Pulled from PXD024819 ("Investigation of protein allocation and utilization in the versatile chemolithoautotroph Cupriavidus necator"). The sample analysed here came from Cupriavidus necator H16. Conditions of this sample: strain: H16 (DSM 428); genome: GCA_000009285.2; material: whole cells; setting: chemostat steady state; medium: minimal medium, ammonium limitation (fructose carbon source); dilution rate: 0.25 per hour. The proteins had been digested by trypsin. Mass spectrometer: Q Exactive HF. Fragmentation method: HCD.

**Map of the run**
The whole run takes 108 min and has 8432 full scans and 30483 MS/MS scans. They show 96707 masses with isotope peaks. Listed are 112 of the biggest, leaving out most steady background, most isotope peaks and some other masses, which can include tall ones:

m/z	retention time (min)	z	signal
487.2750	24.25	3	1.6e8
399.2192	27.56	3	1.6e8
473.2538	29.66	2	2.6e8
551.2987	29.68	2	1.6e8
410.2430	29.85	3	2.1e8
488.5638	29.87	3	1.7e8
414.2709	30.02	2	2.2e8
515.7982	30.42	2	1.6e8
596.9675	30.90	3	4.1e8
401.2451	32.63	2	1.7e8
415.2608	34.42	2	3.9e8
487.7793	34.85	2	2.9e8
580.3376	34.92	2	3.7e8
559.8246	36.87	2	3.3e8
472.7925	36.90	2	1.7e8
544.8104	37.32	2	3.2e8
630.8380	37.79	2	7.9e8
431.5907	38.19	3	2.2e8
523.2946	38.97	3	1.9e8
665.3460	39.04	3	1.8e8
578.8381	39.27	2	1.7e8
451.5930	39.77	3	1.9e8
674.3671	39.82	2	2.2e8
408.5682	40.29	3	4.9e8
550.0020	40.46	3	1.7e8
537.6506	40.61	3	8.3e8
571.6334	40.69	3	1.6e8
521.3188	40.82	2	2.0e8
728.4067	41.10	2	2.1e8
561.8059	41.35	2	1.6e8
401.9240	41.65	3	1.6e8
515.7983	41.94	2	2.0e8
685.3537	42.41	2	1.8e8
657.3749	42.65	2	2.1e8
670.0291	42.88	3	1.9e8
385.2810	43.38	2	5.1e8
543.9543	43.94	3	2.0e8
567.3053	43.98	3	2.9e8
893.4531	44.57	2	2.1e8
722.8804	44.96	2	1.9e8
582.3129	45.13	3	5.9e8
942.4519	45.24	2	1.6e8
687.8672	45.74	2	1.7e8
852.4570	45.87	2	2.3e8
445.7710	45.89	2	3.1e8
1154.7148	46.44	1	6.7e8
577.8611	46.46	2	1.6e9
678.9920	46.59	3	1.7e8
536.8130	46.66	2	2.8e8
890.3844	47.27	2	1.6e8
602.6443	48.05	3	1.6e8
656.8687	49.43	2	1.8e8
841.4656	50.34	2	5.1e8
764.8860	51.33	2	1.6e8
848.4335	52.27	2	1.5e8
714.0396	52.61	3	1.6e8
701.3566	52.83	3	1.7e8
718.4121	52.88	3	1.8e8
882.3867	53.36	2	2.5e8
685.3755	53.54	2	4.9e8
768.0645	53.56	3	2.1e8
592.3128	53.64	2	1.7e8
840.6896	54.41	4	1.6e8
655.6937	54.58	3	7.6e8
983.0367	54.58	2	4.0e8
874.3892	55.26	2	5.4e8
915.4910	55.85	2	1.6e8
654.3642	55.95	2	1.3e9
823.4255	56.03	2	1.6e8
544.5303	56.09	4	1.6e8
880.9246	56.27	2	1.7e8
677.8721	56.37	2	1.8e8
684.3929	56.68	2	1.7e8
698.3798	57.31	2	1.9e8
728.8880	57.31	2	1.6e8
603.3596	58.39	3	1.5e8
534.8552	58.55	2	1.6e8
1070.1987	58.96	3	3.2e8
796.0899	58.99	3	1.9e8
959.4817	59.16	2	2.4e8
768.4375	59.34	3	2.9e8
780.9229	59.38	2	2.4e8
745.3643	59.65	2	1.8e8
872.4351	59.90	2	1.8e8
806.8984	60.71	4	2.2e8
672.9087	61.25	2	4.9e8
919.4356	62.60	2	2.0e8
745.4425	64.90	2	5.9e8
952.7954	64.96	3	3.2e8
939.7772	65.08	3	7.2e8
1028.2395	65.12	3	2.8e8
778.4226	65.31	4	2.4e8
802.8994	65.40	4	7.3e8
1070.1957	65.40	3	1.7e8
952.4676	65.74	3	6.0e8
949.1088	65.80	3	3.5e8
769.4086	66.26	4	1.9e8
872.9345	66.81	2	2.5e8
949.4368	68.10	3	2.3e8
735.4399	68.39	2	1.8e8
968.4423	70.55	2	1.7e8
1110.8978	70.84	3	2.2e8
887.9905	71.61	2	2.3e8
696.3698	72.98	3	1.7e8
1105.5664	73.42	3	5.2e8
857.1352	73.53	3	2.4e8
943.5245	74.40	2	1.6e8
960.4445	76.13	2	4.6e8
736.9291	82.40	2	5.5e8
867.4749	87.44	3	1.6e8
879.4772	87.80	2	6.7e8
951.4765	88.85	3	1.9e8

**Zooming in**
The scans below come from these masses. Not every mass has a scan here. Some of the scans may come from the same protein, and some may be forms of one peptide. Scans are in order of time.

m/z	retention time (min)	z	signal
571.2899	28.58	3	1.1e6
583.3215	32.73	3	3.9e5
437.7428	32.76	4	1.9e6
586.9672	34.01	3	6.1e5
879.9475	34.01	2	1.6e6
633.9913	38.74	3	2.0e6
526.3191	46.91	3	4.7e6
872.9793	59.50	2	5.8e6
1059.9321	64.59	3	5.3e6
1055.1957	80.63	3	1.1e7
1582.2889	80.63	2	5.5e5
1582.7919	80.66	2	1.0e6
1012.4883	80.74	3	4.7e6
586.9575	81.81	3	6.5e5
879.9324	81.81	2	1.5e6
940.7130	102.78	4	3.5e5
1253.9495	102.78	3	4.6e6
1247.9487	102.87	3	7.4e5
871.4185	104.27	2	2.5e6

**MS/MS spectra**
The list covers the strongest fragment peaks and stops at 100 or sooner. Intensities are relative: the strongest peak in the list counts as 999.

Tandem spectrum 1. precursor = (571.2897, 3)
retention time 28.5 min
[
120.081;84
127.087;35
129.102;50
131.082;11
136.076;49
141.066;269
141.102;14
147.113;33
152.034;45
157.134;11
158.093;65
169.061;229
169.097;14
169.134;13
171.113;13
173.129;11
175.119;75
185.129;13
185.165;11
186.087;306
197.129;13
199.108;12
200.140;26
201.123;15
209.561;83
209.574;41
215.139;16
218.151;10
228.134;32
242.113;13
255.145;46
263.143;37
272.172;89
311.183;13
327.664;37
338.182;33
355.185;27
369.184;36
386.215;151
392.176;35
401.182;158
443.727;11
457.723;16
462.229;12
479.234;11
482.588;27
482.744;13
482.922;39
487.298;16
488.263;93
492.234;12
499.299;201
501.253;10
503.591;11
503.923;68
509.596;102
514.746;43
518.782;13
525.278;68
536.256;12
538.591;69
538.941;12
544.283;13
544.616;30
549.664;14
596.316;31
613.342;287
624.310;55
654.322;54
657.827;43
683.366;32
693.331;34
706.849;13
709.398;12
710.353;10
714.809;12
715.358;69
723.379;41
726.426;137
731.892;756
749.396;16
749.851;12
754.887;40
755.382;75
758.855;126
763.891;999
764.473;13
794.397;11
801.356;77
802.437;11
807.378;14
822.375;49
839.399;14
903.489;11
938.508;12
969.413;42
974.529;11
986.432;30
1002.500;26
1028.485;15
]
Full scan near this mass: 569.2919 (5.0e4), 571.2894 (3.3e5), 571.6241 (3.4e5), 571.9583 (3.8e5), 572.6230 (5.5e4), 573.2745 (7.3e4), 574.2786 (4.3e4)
Ranking:
- ANPGRVDEM[+15.9949]LNINPR: 0.99
Protein: peptidoglycan lytic exotransglycosylase (mltA, Q0K6I8)
Ion assignments: 763.89 -> y13 2+ | 731.89 -> y13-CH4SO 2+ | 186.09 -> b2 | 613.34 -> y5 | 169.06 -> b2-NH3 | 499.30 -> y4 | 386.22 -> y3 | 726.43 -> y6 | 509.60 -> y13 3+ | 272.17 -> y2 | 175.12 -> y1 | 755.38 -> y13-NH3 2+ | 715.36 -> y12 2+ | 525.28 -> internal PGRVD | 158.09 -> a2 | 654.32 -> internal PGRVDE | 822.38 -> b8-NH3 | 255.15 -> a3 | 969.41 -> b9-NH3 | 754.89 -> y13-H2O 2+ | 369.18 -> y3-NH3 | 693.33 -> b7-NH3 | 683.37 -> y12-CH4SO 2+ | 228.13 -> internal LN | 596.32 -> y5-NH3 | 986.43 -> b9 | 200.14 -> internal LN-CO | 1002.50 -> y8 | 839.40 -> b8 | 706.85 -> y12-NH3 2+ | 311.18 -> internal PGR | 709.40 -> y6-NH3 | 938.51 -> y8-CH4SO | 479.23 -> b5-NH3 | 710.35 -> b7

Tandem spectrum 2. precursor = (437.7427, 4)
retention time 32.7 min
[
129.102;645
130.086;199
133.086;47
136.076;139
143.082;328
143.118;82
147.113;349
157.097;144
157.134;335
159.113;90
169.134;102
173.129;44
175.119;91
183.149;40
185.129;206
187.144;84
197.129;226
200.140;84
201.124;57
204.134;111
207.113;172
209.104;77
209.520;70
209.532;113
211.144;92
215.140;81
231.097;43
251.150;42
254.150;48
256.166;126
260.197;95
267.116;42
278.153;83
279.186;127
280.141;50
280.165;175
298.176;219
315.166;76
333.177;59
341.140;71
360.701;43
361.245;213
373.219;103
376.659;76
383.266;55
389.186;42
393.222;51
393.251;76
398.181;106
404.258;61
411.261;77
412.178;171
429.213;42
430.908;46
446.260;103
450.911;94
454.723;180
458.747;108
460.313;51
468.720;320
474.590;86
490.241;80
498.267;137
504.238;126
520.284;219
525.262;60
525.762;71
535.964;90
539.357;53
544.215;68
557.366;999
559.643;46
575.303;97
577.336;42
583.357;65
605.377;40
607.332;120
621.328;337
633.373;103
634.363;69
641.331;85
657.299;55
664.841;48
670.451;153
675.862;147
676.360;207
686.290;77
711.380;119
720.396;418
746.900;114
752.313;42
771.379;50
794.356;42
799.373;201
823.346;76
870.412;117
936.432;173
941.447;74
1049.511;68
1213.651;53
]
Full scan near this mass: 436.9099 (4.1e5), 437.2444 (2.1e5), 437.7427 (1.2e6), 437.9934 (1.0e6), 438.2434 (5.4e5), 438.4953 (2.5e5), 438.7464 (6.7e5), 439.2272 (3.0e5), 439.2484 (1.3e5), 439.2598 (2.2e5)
Ranking:
- AALAAHGEGYHIPVTLK: 0.99
Protein: PRTRC system ParB family protein (parB2, Q7WX30)
Ion assignments: 557.37 -> y5 | 129.10 -> y1-H2O | 147.11 -> y1 | 143.08 -> b2 | 298.18 -> internal PVT | 361.25 -> y3 | 676.36 -> y12 2+ M+1 | 130.09 -> y1-NH3 | 280.17 -> internal PVT-H2O | 670.45 -> y6 | 675.86 -> y12 2+ | 136.08 -> immonium Y | 498.27 -> y14 3+ | 279.19 -> y5 2+ | 256.17 -> b3 | 607.33 -> y11 2+ | 711.38 -> y13 2+ | 746.90 -> y14 2+ | 260.20 -> y2 | 450.91 -> y12 3+ | 535.96 -> y15 3+ | 474.59 -> y13 3+ | 411.26 -> internal IPVT | 941.45 -> b10 | 404.26 -> y7 2+ | 539.36 -> y5-H2O | 1213.65 -> y11 | 393.22 -> internal LAAH | 460.31 -> y4 | 280.14 -> internal AAH | 559.64 -> y16 3+

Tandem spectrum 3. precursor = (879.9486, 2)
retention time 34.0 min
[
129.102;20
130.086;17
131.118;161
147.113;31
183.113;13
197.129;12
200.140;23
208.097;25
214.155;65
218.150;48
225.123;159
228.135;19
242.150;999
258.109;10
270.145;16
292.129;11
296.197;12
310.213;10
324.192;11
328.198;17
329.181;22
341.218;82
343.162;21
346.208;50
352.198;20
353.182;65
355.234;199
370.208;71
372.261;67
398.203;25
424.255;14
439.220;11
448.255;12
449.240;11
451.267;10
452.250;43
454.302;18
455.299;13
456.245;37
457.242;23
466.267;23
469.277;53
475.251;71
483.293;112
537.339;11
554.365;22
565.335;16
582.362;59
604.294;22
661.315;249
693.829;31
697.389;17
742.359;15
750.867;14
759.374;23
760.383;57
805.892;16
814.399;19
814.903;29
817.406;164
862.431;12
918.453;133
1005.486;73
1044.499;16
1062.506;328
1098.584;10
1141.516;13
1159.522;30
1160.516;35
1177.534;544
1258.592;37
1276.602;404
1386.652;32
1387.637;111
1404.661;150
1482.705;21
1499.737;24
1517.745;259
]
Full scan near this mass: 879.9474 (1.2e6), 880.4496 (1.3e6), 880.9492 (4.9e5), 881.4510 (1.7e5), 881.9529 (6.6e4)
Ranking:
- IQLQVDGSTGVGEEQAK: 0.99
Protein: PRTRC system ParB family protein (parB2, Q7WX30)
Ion assignments: 242.15 -> b2 | 1177.53 -> y12 | 1276.60 -> y13 | 1062.51 -> y11 | 1517.75 -> y15 | 661.32 -> y6 | 355.23 -> b3 | 817.41 -> y8 | 225.12 -> b2-NH3 | 1404.66 -> y14 | 918.45 -> y9 | 483.29 -> b4 | 1387.64 -> y14-NH3 | 341.22 -> internal LQV | 1005.49 -> y10 | 475.25 -> y4 | 370.21 -> internal QLQ | 214.16 -> a2 | 582.36 -> b5 | 760.38 -> y7 | 469.28 -> internal QLQV | 346.21 -> y3 | 218.15 -> y2 | 456.25 -> internal LQVD | 1258.59 -> y13-H2O | 1160.52 -> y12-NH3 | 1386.65 -> y14-H2O | 147.11 -> y1 | 693.83 -> y14-H2O 2+ | 1159.52 -> y12-H2O | 814.90 -> y16-H2O 2+ M+1 | 1499.74 -> y15-H2O | 466.27 -> b4-NH3 | 457.24 -> y4-H2O | 200.14 -> y2-H2O | 759.37 -> y15 2+ | 604.29 -> y5 | 554.37 -> a5 | 329.18 -> y3-NH3 | 343.16 -> internal QVD | 129.10 -> y1-H2O | 814.40 -> y16-H2O 2+ | 228.14 -> internal QV | 697.39 -> b6 | 130.09 -> y1-NH3 | 328.20 -> y3-H2O | 565.34 -> b5-NH3 | 1044.50 -> y11-H2O | 750.87 -> y15-NH3 2+ | 455.30 -> a4 | 258.11 -> internal EQ | 1098.58 -> b11

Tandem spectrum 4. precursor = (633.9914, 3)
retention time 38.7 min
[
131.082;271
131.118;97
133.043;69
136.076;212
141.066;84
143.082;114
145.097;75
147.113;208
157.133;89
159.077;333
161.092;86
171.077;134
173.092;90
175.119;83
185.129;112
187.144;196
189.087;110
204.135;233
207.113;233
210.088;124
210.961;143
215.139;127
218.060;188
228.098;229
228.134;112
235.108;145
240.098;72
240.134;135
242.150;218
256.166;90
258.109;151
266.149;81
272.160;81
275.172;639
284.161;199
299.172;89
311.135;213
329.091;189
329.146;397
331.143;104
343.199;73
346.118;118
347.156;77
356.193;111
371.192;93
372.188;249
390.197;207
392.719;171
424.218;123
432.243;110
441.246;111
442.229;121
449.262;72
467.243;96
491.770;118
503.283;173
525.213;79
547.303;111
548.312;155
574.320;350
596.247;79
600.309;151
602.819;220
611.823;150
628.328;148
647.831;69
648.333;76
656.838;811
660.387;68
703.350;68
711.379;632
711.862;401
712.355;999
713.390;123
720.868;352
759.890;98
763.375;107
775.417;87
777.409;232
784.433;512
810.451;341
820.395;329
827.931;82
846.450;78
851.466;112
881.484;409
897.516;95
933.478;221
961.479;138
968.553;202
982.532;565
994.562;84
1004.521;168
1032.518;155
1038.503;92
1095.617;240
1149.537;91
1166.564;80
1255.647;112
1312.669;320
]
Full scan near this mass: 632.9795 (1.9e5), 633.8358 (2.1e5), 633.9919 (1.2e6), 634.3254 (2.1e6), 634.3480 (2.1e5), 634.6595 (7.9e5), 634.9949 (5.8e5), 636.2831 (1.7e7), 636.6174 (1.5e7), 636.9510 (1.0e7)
Ranking:
- ASSTLQGC[+57.0215]LTAVHALDAGK: 0.99
Protein: PRTRC system ParB family protein (parB2, Q7WX30)
Ion assignments: 712.36 -> y14-NH3 2+ | 656.84 -> y13 2+ | 275.17 -> y3 | 711.38 -> y7 | 982.53 -> y10 | 881.48 -> y9 | 711.86 -> y14-H2O 2+ | 329.15 -> b4-H2O | 720.87 -> y14 2+ | 574.32 -> y6 | 810.45 -> y8 | 159.08 -> b2 | 1312.67 -> y13 | 131.08 -> a2 | 372.19 -> y4-H2O | 1095.62 -> y11 | 204.14 -> y2 | 777.41 -> y15 2+ | 228.10 -> b3-H2O | 242.15 -> internal LQ | 147.11 -> y1 | 390.20 -> y4 | 187.14 -> internal TL-CO | 218.06 -> internal GC[+57.0215] | 503.28 -> y5 | 548.31 -> y11 2+ | 628.33 -> y12 2+ | 171.08 -> internal ST-H2O | 215.14 -> internal TL | 442.23 -> b5-H2O | 346.12 -> internal QGC[+57.0215] | 491.77 -> y10 2+ | 1255.65 -> y12 | 185.13 -> internal AL | 441.25 -> y9 2+ | 356.19 -> y7 2+ | 189.09 -> internal ST | 432.24 -> y9-H2O 2+ | 331.14 -> internal GC[+57.0215]L | 371.19 -> internal ALDA | 173.09 -> internal TA | 157.13 -> internal AL-CO | 299.17 -> internal LQG | 161.09 -> internal ST-CO | 141.07 -> b2-H2O | 827.93 -> y16 2+ | 272.16 -> internal TAV | 347.16 -> b4 | 648.33 -> y13-H2O 2+ M+1 | 145.10 -> internal TA-CO | 343.20 -> internal TLQ | 647.83 -> y13-H2O 2+ | 133.04 -> immonium C(cam)

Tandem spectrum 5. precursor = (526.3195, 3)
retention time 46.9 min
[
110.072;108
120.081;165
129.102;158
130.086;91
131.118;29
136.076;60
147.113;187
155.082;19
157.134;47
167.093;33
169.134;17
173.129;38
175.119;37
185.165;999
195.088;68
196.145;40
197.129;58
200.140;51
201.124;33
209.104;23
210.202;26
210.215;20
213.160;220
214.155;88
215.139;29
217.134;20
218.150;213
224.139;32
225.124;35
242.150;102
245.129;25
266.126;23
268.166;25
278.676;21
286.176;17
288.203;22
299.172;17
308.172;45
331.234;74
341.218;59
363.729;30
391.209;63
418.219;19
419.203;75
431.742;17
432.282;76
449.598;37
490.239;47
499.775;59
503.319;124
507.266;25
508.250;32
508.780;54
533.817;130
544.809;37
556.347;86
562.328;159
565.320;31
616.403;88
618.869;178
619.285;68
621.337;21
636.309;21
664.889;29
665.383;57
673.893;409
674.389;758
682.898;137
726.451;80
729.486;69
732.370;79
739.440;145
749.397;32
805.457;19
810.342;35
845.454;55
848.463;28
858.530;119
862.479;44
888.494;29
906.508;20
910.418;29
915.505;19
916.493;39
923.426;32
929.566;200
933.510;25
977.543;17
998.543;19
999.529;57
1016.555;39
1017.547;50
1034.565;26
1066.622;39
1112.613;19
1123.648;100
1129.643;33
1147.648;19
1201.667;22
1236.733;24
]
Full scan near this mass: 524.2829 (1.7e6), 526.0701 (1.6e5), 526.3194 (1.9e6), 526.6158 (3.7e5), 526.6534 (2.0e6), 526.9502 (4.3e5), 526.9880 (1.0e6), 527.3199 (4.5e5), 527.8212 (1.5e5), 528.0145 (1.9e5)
Ranking:
- VIQLGHAELLATLAK: 0.99
Protein: PRTRC system ParB family protein (parB2, Q7WX30)
Ion assignments: 185.17 -> a2 | 674.39 -> y13-NH3 2+ | 673.89 -> y13-H2O 2+ | 213.16 -> b2 | 218.15 -> y2 | 929.57 -> y9 | 147.11 -> y1 | 618.87 -> y12 2+ | 562.33 -> y11 2+ | 129.10 -> y1-H2O | 739.44 -> y14 2+ | 682.90 -> y13 2+ | 533.82 -> y10 2+ | 503.32 -> y5 | 858.53 -> y8 | 110.07 -> immonium H | 242.15 -> internal IQ | 1123.65 -> y11 | 130.09 -> y1-NH3 | 616.40 -> y6 | 214.16 -> internal IQ-CO | 432.28 -> y4 | 331.23 -> y3 | 729.49 -> y7 | 195.09 -> internal GH | 341.22 -> b3 | 197.13 -> internal TL-H2O | 200.14 -> y2-H2O | 308.17 -> internal LGH | 1066.62 -> y10 | 167.09 -> internal GH-CO | 201.12 -> y2-NH3 | 215.14 -> internal TL | 848.46 -> b8 | 268.17 -> internal LAT-H2O | 1236.73 -> y12 | 209.10 -> internal HA | 266.13 -> internal GHA | 286.18 -> internal LAT | 299.17 -> internal QLG

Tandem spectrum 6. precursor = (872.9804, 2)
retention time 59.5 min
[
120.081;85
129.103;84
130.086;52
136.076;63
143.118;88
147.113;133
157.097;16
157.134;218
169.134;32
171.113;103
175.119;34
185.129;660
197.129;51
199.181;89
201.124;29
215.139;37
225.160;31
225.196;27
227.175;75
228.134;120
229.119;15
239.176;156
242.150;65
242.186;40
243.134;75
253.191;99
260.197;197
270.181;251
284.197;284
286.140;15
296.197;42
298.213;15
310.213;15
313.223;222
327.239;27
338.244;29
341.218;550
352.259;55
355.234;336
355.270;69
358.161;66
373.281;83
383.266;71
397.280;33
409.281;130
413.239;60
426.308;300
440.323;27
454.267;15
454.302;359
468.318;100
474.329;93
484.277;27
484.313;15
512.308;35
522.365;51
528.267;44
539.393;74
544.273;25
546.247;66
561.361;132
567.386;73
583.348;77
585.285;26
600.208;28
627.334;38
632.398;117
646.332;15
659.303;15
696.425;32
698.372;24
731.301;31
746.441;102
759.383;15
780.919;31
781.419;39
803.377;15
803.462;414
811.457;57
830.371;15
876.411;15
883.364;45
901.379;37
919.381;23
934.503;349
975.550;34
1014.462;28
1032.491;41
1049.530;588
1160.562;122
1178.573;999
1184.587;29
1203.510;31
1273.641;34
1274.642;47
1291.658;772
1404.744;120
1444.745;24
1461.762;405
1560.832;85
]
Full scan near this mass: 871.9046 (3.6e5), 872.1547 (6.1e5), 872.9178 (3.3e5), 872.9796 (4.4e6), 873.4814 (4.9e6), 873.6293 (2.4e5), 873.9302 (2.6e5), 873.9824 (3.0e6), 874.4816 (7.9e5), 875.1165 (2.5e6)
Ranking:
- IAVGLLEDMGNASTILK: 0.99
Protein: DUF47 domain-containing protein (H16_A2274, Q0K9F0)
Ion assignments: 1178.57 -> y11 | 1291.66 -> y12 | 185.13 -> b2 | 1049.53 -> y10 | 341.22 -> b4 | 803.46 -> y8 | 1461.76 -> y14 | 454.30 -> b5 | 934.50 -> y9 | 426.31 -> a5 | 284.20 -> b3 | 270.18 -> internal VGL | 313.22 -> a4 | 157.13 -> a2 | 260.20 -> y2 | 147.11 -> y1 | 561.36 -> y5 | 1160.56 -> y11-H2O | 1404.74 -> y13 | 228.13 -> internal AVG | 632.40 -> y6 | 171.11 -> internal AV | 746.44 -> y7 | 474.33 -> y4 | 199.18 -> internal LL-CO | 143.12 -> internal AV-CO | 1560.83 -> y15 | 129.10 -> y1-H2O | 373.28 -> y3 | 227.18 -> internal LL | 243.13 -> internal LE | 539.39 -> a6 | 567.39 -> b6 | 383.27 -> internal VGLL | 355.27 -> y3-H2O | 358.16 -> internal LED | 413.24 -> internal GLLE | 811.46 -> b8 | 130.09 -> y1-NH3 | 197.13 -> internal TI-H2O | 1274.64 -> y12-H2O M+1 | 242.19 -> y2-H2O | 781.42 -> y15 2+ M+1 | 215.14 -> internal TI | 1273.64 -> y12-H2O | 696.43 -> b7 | 780.92 -> y15 2+ | 1444.75 -> y14-NH3 | 157.10 -> internal VG | 646.33 -> y12 2+

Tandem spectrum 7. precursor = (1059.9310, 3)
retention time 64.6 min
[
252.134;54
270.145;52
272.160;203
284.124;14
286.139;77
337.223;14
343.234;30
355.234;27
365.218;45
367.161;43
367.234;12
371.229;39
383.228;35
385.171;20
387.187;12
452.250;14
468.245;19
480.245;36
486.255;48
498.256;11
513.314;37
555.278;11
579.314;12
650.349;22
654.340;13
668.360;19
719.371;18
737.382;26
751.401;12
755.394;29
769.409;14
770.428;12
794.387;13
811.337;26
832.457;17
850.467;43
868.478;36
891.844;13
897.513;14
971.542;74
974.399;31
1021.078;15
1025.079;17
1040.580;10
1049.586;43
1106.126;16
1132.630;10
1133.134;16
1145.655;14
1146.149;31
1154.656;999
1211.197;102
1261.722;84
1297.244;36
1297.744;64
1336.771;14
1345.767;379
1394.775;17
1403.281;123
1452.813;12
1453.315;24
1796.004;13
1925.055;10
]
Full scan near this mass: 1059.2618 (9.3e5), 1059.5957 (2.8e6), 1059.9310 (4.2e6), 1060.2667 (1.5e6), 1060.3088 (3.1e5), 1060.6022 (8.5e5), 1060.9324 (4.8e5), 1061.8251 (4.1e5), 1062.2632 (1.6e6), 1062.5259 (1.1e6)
Ranking:
- SIAVDPATIPLGVPVFLSTTRPLSTEPIQR at M+2: 0.90
Protein: peptidoglycan lytic exotransglycosylase (mltA, Q0K6I8)
Ion assignments: 1154.66 -> y21 2+ | 1345.77 -> y25 2+ | 272.16 -> b3 | 1403.28 -> y26 2+ | 1211.20 -> y22 2+ | 1261.72 -> y23 2+ | 286.14 -> internal AVD | 971.54 -> y17 2+ | 1297.74 -> y24 2+ M+1 | 252.13 -> internal PAT-H2O | 270.15 -> internal PAT | 486.26 -> b5 | 850.47 -> b9-H2O | 1049.59 -> y19 2+ | 371.23 -> b4 | 513.31 -> y4 | 1297.24 -> y24 2+ | 868.48 -> b9 | 383.23 -> internal PATI | 1146.15 -> y21-NH3 2+ | 343.23 -> a4 | 755.39 -> b8 | 737.38 -> b8-H2O | 1453.32 -> y27 2+ M+1 | 385.17 -> internal DPAT | 468.25 -> b5-H2O | 1394.78 -> y26-NH3 2+ | 1106.13 -> y20 2+ | 1021.08 -> y18 2+ | 284.12 -> internal DPA | 1145.66 -> y21-H2O 2+ | 1336.77 -> y25-H2O 2+ | 654.34 -> b7 | 1452.81 -> y27 2+ | 367.23 -> internal PLGV | 1040.58 -> y9 | 1925.06 -> y17-NH3

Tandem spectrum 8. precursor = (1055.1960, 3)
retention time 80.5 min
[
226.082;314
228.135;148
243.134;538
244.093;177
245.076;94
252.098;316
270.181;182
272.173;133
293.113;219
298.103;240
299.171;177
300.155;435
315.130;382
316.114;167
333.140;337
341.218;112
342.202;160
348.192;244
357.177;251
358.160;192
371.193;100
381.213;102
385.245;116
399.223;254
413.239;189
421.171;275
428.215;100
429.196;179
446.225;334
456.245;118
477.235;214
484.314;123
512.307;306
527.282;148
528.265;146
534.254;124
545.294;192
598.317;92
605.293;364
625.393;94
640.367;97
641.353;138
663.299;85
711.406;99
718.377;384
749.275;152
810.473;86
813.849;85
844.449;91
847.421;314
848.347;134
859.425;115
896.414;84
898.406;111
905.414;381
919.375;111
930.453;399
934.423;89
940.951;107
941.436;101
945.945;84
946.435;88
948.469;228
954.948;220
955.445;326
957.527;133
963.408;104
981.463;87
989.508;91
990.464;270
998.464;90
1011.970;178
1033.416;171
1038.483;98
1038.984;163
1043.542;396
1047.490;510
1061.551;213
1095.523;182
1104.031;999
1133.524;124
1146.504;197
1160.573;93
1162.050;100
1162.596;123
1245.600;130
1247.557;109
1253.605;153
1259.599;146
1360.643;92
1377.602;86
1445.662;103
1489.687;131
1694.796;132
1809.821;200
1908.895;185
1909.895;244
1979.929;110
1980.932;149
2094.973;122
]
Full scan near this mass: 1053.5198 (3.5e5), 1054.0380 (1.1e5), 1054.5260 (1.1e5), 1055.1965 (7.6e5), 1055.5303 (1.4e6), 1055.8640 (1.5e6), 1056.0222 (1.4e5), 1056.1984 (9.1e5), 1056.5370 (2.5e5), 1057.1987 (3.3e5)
Ranking:
- AIYEQLETITDKC[+57.0215]EDVANIIEGIVLENA: 0.99
Protein: DUF47 domain-containing protein (H16_A2274, Q0K9F0)
Ion assignments: 1104.03 -> b19 2+ | 243.13 -> internal LE | 1047.49 -> b18 2+ | 300.16 -> internal IEG | 930.45 -> b8-H2O | 1043.54 -> b9-H2O | 718.38 -> b6 | 315.13 -> y3-H2O | 905.41 -> b15 2+ | 605.29 -> b5 | 333.14 -> y3 | 446.23 -> y4 | 955.45 -> b16 2+ M+1 | 847.42 -> b7 | 226.08 -> internal EN-H2O | 421.17 -> internal YEQ | 990.46 -> b17 2+ | 399.22 -> internal EGIV | 357.18 -> internal LEN | 348.19 -> b3 | 1909.90 -> b16 M+1 | 948.47 -> b8 | 954.95 -> b16 2+ | 293.11 -> internal YE | 477.24 -> b4 | 1061.55 -> b9 | 1809.82 -> b15 | 545.29 -> y5 | 413.24 -> internal IIEG | 1908.90 -> b16 | 270.18 -> internal GIV | 1095.52 -> b19-NH3 2+ | 429.20 -> y4-NH3 | 299.17 -> internal ANI | 244.09 -> internal EN | 316.11 -> y3-NH3 | 1038.98 -> b18-NH3 2+ | 342.20 -> internal VLE | 1253.61 -> b22 2+ | 1980.93 -> b17 M+1 | 228.14 -> internal NI | 527.28 -> y5-H2O | 528.27 -> y5-NH3 | 641.35 -> y6-NH3 | 957.53 -> y9 | 1694.80 -> b14 | 534.25 -> internal IYEQ | 1162.60 -> b10 | 456.25 -> internal VLEN | 341.22 -> internal NII | 1979.93 -> b17 | 371.19 -> internal EQL | 428.22 -> y4-H2O | 1038.48 -> b18-H2O 2+ | 640.37 -> y6-H2O | 245.08 -> internal ED | 1160.57 -> b20 2+ | 844.45 -> y8 | 946.44 -> b16-NH3 2+ | 981.46 -> b17-H2O 2+ | 896.41 -> b15-H2O 2+ | 945.95 -> b16-H2O 2+

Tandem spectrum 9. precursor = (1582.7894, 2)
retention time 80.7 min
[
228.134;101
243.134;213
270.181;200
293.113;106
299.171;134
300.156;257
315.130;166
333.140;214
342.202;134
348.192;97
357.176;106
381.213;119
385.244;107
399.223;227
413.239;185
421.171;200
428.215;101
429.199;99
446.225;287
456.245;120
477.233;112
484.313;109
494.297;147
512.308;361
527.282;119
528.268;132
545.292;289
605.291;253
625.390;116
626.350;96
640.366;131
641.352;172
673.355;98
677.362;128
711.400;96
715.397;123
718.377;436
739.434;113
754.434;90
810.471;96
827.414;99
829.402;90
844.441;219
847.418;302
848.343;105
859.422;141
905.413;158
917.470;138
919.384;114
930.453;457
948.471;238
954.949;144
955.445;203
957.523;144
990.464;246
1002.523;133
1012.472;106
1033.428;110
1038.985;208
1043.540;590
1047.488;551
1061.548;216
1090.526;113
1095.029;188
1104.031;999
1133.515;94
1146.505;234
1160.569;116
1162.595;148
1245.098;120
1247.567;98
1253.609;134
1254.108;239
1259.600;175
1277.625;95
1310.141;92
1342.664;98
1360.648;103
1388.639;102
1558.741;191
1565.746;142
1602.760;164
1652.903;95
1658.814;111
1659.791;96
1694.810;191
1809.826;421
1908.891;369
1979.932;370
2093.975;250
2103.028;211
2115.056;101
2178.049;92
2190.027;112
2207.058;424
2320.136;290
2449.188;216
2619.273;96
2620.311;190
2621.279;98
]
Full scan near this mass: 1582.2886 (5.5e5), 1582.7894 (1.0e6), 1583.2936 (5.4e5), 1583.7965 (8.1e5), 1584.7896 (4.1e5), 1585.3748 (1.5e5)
Ranking:
- AIYEQLETITDKC[+57.0215]EDVANIIEGIVLENA at M+1: 0.99
Protein: DUF47 domain-containing protein (H16_A2274, Q0K9F0)
Ion assignments: 1104.03 -> b19 2+ | 1043.54 -> b9-H2O | 1047.49 -> b18 2+ | 930.45 -> b8-H2O | 718.38 -> b6 | 2207.06 -> b19 | 1809.83 -> b15 | 1979.93 -> b17 | 1908.89 -> b16 | 847.42 -> b7 | 2320.14 -> b20 | 545.29 -> y5 | 446.23 -> y4 | 300.16 -> internal IEG | 605.29 -> b5 | 2093.98 -> b18 | 990.46 -> b17 2+ | 1254.11 -> b22 2+ M+1 | 948.47 -> b8 | 399.22 -> internal EGIV | 844.44 -> y8 | 2449.19 -> b21 | 1061.55 -> b9 | 333.14 -> y3 | 243.13 -> internal LE | 2103.03 -> y19 | 1038.99 -> b18-NH3 2+ | 955.45 -> b16 2+ M+1 | 421.17 -> internal YEQ | 270.18 -> internal GIV | 1694.81 -> b14 | 1095.03 -> b19-H2O 2+ | 413.24 -> internal IIEG | 1259.60 -> b11-H2O | 641.35 -> y6-NH3 | 315.13 -> y3-H2O | 905.41 -> b15 2+ | 1162.60 -> b10 | 957.52 -> y9 | 954.95 -> b16 2+ | 1565.75 -> b13 | 342.20 -> internal VLE | 299.17 -> internal ANI | 1253.61 -> b22 2+ | 528.27 -> y5-NH3 | 640.37 -> y6-H2O | 715.40 -> y7 | 1245.10 -> b22-NH3 2+ | 456.25 -> internal VLEN | 527.28 -> y5-H2O | 1160.57 -> b20 2+ | 477.23 -> b4 | 2190.03 -> b19-NH3 | 357.18 -> internal LEN | 293.11 -> internal YE | 428.22 -> y4-H2O | 228.13 -> internal NI | 827.41 -> y8-NH3 | 429.20 -> y4-NH3 | 348.19 -> b3 | 2619.27 -> b23 | 1277.63 -> b11 | 1310.14 -> b23 2+ | 829.40 -> b7-H2O

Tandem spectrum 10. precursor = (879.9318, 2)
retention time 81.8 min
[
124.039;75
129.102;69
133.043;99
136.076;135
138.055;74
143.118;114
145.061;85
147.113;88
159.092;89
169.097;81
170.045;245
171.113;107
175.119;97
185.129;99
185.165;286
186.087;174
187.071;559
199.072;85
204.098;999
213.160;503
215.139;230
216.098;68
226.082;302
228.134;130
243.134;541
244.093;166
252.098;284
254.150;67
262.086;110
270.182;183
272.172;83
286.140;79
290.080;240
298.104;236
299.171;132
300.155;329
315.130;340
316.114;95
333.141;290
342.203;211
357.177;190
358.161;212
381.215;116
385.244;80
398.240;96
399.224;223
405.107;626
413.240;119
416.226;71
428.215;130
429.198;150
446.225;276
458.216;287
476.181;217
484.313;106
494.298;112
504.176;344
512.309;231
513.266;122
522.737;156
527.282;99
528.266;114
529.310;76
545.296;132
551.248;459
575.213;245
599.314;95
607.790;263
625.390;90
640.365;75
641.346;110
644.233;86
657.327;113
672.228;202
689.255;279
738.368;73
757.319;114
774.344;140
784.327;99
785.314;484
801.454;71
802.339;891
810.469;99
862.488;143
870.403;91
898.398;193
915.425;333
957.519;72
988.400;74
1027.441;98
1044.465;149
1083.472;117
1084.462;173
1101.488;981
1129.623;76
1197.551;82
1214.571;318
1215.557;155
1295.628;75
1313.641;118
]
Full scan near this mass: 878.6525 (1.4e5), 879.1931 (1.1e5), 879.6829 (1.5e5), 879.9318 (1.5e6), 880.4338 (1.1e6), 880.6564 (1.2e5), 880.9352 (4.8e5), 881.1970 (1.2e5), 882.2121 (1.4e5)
Compared with scan 8, this peptide measures about 1404.72 Da lighter. Recurring here: that scan's y3, y4, y5 and y9. Moved by the same mass: that scan's b14 to 290.08 (b2 here), b15 to 405.11 (b3 here), b16 to 504.18 (b4 here), b17 to 575.21 (b5 here).
Ranking:
- C[+57.0215]EDVANIIEGIVLENA: 0.99
Protein: DUF47 domain-containing protein (H16_A2274, Q0K9F0)
Ion assignments: 204.10 -> y2 | 1101.49 -> b10 | 802.34 -> b7 | 405.11 -> b3 | 187.07 -> y2-NH3 | 243.13 -> internal IE | 213.16 -> internal IV | 785.31 -> b7-NH3 | 504.18 -> b4 | 315.13 -> y3-H2O | 915.43 -> b8 | 300.16 -> internal IEG | 1214.57 -> b11 | 226.08 -> internal EN-H2O | 333.14 -> y3 | 185.17 -> internal IV-CO | 689.26 -> b6 | 446.23 -> y4 | 575.21 -> b5 | 290.08 -> b2 | 215.14 -> internal IE-CO | 399.22 -> internal EGIV | 476.18 -> a4 | 342.20 -> internal VLE | 672.23 -> b6-NH3 | 898.40 -> b8-NH3 | 357.18 -> internal LEN | 270.18 -> internal GIV | 186.09 -> y2-H2O | 1084.46 -> b10-NH3 | 244.09 -> internal EN | 429.20 -> y4-NH3 | 1044.47 -> b9 | 774.34 -> a7 | 299.17 -> internal ANI | 545.30 -> y5 | 228.13 -> internal NI | 428.22 -> y4-H2O | 413.24 -> internal IIEG | 1313.64 -> b12 | 1083.47 -> b10-H2O | 143.12 -> internal VA-CO | 528.27 -> y5-NH3 | 262.09 -> a2 | 641.35 -> y6-NH3 | 171.11 -> internal VA | 527.28 -> y5-H2O | 133.04 -> a1 | 784.33 -> b7-H2O | 1027.44 -> b9-NH3 | 398.24 -> internal VANI | 316.11 -> y3-NH3 | 1197.55 -> b11-NH3 | 286.14 -> internal DVA | 1295.63 -> b12-H2O | 640.37 -> y6-H2O | 957.52 -> y9 | 216.10 -> internal EN-CO

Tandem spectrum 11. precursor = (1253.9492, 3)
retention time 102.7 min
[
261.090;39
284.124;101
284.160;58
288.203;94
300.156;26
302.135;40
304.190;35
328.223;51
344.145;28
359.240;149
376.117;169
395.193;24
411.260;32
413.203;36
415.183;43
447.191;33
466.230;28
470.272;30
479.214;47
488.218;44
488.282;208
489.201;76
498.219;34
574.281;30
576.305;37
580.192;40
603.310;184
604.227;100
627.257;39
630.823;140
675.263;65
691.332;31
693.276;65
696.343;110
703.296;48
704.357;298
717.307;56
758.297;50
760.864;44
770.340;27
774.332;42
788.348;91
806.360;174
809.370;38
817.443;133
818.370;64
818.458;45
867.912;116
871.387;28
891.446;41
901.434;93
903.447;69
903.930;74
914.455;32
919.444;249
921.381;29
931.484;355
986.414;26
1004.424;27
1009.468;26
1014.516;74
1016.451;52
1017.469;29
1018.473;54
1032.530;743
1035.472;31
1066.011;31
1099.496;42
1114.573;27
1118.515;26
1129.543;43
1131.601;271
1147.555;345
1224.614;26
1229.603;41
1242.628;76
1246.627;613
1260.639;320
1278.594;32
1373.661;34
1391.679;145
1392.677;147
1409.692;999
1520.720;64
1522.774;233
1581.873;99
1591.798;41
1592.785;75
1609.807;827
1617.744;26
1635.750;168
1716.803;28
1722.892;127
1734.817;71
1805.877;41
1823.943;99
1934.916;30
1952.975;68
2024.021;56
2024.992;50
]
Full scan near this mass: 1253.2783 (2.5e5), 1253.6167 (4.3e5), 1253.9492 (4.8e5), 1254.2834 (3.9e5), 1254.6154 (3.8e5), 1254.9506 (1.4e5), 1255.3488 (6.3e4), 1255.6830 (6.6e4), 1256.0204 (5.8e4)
Ranking:
- LITTM[+15.9949]DDILDLMEDVAETISLYDVTNLTDEALR at M+2: 0.99
Protein: DUF47 domain-containing protein (H16_A2274, Q0K9F0)
Ion assignments: 1409.69 -> y12 | 1609.81 -> y14 | 1032.53 -> b9 | 1246.63 -> y11 | 931.48 -> y8 | 1147.56 -> b10 | 1260.64 -> b11 | 704.36 -> y6 | 1131.60 -> y10 | 919.44 -> b8 | 1522.77 -> y13 | 488.28 -> y4 | 603.31 -> y5 | 806.36 -> b7 | 376.12 -> internal MED | 1635.75 -> b14 | 359.24 -> y3 | 1392.68 -> b12 M+1 | 1391.68 -> b12 | 817.44 -> y7 | 1722.89 -> y15 | 696.34 -> y12-H2O 2+ | 284.12 -> internal AET-H2O | 1823.94 -> y16 | 288.20 -> y2 | 901.43 -> b8-H2O | 788.35 -> b7-H2O | 489.20 -> internal DLME | 1242.63 -> b11-H2O | 1592.79 -> y14-NH3 | 1014.52 -> b9-H2O | 1734.82 -> b15 | 1952.98 -> y17 | 1520.72 -> b13 | 2024.02 -> y18 | 328.22 -> b3 | 479.21 -> internal SLYD | 415.18 -> internal EDVA | 1129.54 -> b10-H2O | 1229.60 -> y11-NH3 | 891.45 -> a8 | 302.14 -> internal AET | 261.09 -> internal ME | 576.31 -> b5 | 1373.66 -> b12-H2O | 914.46 -> y8-NH3 | 411.26 -> b4-H2O | 691.33 -> b6 | 470.27 -> y4-H2O | 1716.80 -> b15-H2O | 344.15 -> internal DDI | 1114.57 -> y10-NH3 | 1617.74 -> b14-H2O | 300.16 -> internal VAE

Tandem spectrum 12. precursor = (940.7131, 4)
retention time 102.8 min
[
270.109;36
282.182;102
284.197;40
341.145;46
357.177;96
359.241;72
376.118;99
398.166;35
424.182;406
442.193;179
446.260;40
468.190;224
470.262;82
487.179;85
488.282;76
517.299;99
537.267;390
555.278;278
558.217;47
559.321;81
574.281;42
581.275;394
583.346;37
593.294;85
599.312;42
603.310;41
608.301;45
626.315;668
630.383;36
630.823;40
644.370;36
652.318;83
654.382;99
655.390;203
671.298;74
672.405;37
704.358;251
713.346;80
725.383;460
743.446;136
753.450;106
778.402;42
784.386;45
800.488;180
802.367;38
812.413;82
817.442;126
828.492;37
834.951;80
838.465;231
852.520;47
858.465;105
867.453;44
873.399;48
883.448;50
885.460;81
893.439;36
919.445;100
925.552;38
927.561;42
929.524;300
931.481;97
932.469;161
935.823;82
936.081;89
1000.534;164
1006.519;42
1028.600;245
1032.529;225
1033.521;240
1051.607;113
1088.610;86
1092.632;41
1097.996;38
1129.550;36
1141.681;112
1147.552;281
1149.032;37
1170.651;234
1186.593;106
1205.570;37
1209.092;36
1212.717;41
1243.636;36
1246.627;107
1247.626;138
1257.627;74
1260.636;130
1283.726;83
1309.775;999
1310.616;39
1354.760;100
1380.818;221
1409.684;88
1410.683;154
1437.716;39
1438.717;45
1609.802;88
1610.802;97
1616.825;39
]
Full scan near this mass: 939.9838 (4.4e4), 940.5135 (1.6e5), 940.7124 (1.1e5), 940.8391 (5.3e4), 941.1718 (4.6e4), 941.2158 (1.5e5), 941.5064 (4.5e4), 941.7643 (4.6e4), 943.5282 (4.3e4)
Ranking:
- LITTM[+15.9949]DDILDLMEDVAETISLYDVTN[+0.9840]LTDEALR at M+1: 0.60
- LITTM[+15.9949]DDILDLMEDVAETISLYDVTNLTDEALR at M+2: 0.25
Protein: DUF47 domain-containing protein (H16_A2274, Q0K9F0)
Ion assignments (best match): 1147.55 -> b10 | 704.36 -> y6 | 1033.52 -> y9 | 1032.53 -> b9 | 932.47 -> y8 | 1410.68 -> y12 | 1247.63 -> y11 | 1260.64 -> b11 | 817.44 -> y7 | 919.45 -> b8 | 1610.80 -> y14 | 488.28 -> y4 | 359.24 -> y3 | 603.31 -> y5 | 1129.55 -> b10-H2O

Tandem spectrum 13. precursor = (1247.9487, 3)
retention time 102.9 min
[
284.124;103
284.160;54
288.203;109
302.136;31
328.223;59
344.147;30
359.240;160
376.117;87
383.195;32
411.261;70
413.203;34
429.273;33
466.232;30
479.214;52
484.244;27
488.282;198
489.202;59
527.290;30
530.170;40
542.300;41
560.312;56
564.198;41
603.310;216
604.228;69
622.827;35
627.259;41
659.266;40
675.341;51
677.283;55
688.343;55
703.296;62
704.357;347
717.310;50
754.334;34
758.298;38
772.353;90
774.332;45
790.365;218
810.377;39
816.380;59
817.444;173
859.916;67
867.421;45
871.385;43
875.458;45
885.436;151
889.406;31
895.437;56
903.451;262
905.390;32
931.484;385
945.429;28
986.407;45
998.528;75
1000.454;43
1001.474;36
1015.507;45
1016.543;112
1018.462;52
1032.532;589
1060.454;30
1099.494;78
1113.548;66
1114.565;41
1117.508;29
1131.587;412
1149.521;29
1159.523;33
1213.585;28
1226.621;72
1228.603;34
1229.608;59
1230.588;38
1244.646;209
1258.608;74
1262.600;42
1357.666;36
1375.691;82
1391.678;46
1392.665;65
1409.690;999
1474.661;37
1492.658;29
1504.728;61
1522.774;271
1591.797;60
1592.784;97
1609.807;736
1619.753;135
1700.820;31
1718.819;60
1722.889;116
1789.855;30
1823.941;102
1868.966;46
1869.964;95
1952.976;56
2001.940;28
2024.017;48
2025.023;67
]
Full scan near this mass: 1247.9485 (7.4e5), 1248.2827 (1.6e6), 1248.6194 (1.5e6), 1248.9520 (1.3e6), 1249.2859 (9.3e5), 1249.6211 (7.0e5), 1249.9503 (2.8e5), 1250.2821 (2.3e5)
Ranking:
- LITTMDDILDLMEDVAETISLYDVTNLTDEALR: 0.99
Protein: DUF47 domain-containing protein (H16_A2274, Q0K9F0)
Ion assignments: 1409.69 -> y12 | 1609.81 -> y14 | 1032.53 -> y9 | 931.48 -> y8 | 704.36 -> y6 | 1522.77 -> y13 | 903.45 -> b8 | 790.37 -> b7 | 603.31 -> y5 | 1244.65 -> b11 | 488.28 -> y4 | 817.44 -> y7 | 359.24 -> y3 | 885.44 -> b8-H2O | 1619.75 -> b14 | 1722.89 -> y15 | 288.20 -> y2 | 284.12 -> internal AET-H2O | 1823.94 -> y16 | 1592.78 -> y14-NH3 | 772.35 -> b7-H2O | 376.12 -> internal MED | 1375.69 -> b12 | 998.53 -> b9-H2O | 411.26 -> b4-H2O | 2025.02 -> y18 M+1 | 1113.55 -> b10-H2O | 1392.67 -> y12-NH3 | 1504.73 -> b13 | 1718.82 -> b15 | 1229.61 -> y11-NH3 | 489.20 -> internal DLME | 328.22 -> b3 | 1952.98 -> y17 | 560.31 -> b5 | 479.21 -> internal SLYD | 675.34 -> b6 | 2024.02 -> y18 | 1391.68 -> y12-H2O | 1015.51 -> y9-NH3 | 875.46 -> a8 | 1114.57 -> y10-NH3 | 542.30 -> b5-H2O | 1357.67 -> b12-H2O | 429.27 -> b4 | 302.14 -> internal AET | 1700.82 -> b15-H2O | 344.15 -> internal DDI | 1789.86 -> b16 | 2001.94 -> b18-H2O

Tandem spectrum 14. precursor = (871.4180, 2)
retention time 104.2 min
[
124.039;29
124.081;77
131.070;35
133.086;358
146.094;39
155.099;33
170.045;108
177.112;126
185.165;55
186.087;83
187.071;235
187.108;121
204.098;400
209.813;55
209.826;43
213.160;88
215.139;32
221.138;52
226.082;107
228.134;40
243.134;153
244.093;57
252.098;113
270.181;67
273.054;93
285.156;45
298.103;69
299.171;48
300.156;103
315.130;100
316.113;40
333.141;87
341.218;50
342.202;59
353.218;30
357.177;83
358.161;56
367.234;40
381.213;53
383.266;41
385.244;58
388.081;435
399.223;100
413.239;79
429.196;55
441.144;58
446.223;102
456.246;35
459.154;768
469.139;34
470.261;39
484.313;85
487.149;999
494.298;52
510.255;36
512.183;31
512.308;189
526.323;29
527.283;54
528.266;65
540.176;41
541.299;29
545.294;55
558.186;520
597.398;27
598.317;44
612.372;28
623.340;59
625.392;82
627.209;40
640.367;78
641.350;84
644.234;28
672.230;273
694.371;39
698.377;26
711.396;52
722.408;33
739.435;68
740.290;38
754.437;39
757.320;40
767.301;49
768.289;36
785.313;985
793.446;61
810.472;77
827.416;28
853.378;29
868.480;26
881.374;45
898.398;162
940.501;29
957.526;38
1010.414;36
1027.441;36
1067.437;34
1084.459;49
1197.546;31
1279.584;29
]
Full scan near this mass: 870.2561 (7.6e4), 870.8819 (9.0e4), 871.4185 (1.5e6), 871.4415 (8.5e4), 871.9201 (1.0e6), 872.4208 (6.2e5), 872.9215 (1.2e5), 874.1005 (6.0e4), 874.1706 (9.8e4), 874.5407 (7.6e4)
Against scan 10, the neutral mass is about 17.03 Da lighter. Shared peaks include scan 10's y2, y3, y4, y5 and y9. Moved by the same mass: scan 10's b2 to 273.05, b3 to 388.08, b4 to 487.15, b5 to 558.19, b6 to 672.23.
Ranking:
- C[+39.9949]EDVANIIEGIVLENA: 0.75
Protein: DUF47 domain-containing protein (H16_A2274, Q0K9F0), if the peptide is right
Ion assignments: 487.15 -> b4 | 785.31 -> b7 | 459.15 -> a4 | 558.19 -> b5 | 388.08 -> b3 | 204.10 -> y2 | 672.23 -> b6 | 187.07 -> y2-NH3 | 898.40 -> b8 | 243.13 -> internal IE | 226.08 -> internal EN-H2O | 300.16 -> internal IEG | 446.22 -> y4 | 315.13 -> y3-H2O | 399.22 -> internal EGIV | 273.05 -> b2 | 213.16 -> internal IV | 333.14 -> y3 | 641.35 -> y6-NH3 | 186.09 -> y2-H2O | 357.18 -> internal LEN | 413.24 -> internal IIEG | 640.37 -> y6-H2O | 270.18 -> internal GIV | 528.27 -> y5-NH3 | 342.20 -> internal VLE | 244.09 -> internal EN | 185.17 -> internal IV-CO | 429.20 -> y4-NH3 | 545.29 -> y5 | 527.28 -> y5-H2O | 341.22 -> internal NII | 767.30 -> b7-H2O | 1084.46 -> b10 | 299.17 -> internal ANI | 285.16 -> internal VAN | 881.37 -> b8-NH3 | 540.18 -> b5-H2O | 383.27 -> internal GIVL | 316.11 -> y3-NH3 | 228.13 -> internal NI | 757.32 -> a7 | 470.26 -> internal NIIE | 957.53 -> y9 | 768.29 -> b7-NH3 | 1010.41 -> b9-NH3 | 1027.44 -> b9 | 456.25 -> internal VLEN | 469.14 -> b4-H2O | 1067.44 -> b10-NH3 | 215.14 -> internal IE-CO | 1197.55 -> b11 | 940.50 -> y9-NH3 | 1279.58 -> b12-NH3 | 827.42 -> y8-NH3 | 644.23 -> a6 | 698.38 -> y7-NH3

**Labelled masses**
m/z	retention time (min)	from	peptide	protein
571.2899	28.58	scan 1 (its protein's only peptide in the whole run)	ANPGRVDEM[+15.9949]LNINPR	mltA (rests on one peptide)
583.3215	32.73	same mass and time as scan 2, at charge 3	AALAAHGEGYHIPVTLK	parB2
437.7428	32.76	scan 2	AALAAHGEGYHIPVTLK	parB2
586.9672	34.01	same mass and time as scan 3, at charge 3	IQLQVDGSTGVGEEQAK	parB2
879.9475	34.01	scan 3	IQLQVDGSTGVGEEQAK	parB2
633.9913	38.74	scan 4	ASSTLQGC[+57.0215]LTAVHALDAGK	parB2
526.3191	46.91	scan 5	VIQLGHAELLATLAK	parB2
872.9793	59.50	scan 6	IAVGLLEDMGNASTILK	DUF47 domain-containing protein (Q0K9F0)
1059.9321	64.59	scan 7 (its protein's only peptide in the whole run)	SIAVDPATIPLGVPVFLSTTRPLSTEPIQR at M+2	mltA (rests on one peptide)
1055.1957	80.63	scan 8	AIYEQLETITDKC[+57.0215]EDVANIIEGIVLENA	DUF47 domain-containing protein (Q0K9F0)
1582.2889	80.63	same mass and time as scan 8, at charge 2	AIYEQLETITDKC[+57.0215]EDVANIIEGIVLENA	DUF47 domain-containing protein (Q0K9F0)
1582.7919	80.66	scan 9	AIYEQLETITDKC[+57.0215]EDVANIIEGIVLENA at M+1	DUF47 domain-containing protein (Q0K9F0)
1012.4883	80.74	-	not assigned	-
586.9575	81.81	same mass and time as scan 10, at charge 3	C[+57.0215]EDVANIIEGIVLENA	DUF47 domain-containing protein (Q0K9F0)
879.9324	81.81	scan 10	C[+57.0215]EDVANIIEGIVLENA	DUF47 domain-containing protein (Q0K9F0)
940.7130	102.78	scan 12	LITTM[+15.9949]DDILDLMEDVAETISLYDVTN[+0.9840]LTDEALR at M+1 (uncertain)	DUF47 domain-containing protein (Q0K9F0)
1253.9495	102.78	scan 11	LITTM[+15.9949]DDILDLMEDVAETISLYDVTNLTDEALR at M+2	DUF47 domain-containing protein (Q0K9F0)
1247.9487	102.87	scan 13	LITTMDDILDLMEDVAETISLYDVTNLTDEALR	DUF47 domain-containing protein (Q0K9F0)
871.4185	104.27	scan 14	C[+39.9949]EDVANIIEGIVLENA (uncertain)	DUF47 domain-containing protein (Q0K9F0), if the peptide is right

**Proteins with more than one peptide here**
- Scans 1 and 7: 2 peptides of peptidoglycan lytic exotransglycosylase (mltA, Q0K6I8). These scans cover residues 261-275 and 302-331 of its 378 residues.
- Scans 2, 3, 4 and 5: 4 peptides of PRTRC system ParB family protein (parB2, Q7WX30). These scans cover residues 67-83, 159-173, 277-293 and 439-457 of its 560 residues.
- Scans 6, 8, 9, 10, 11, 12 and 13: 4 peptides of DUF47 domain-containing protein (H16_A2274, Q0K9F0). These scans cover residues 81-113, 127-143 and 181-208 of its 208 residues. Scan 14 may belong here too.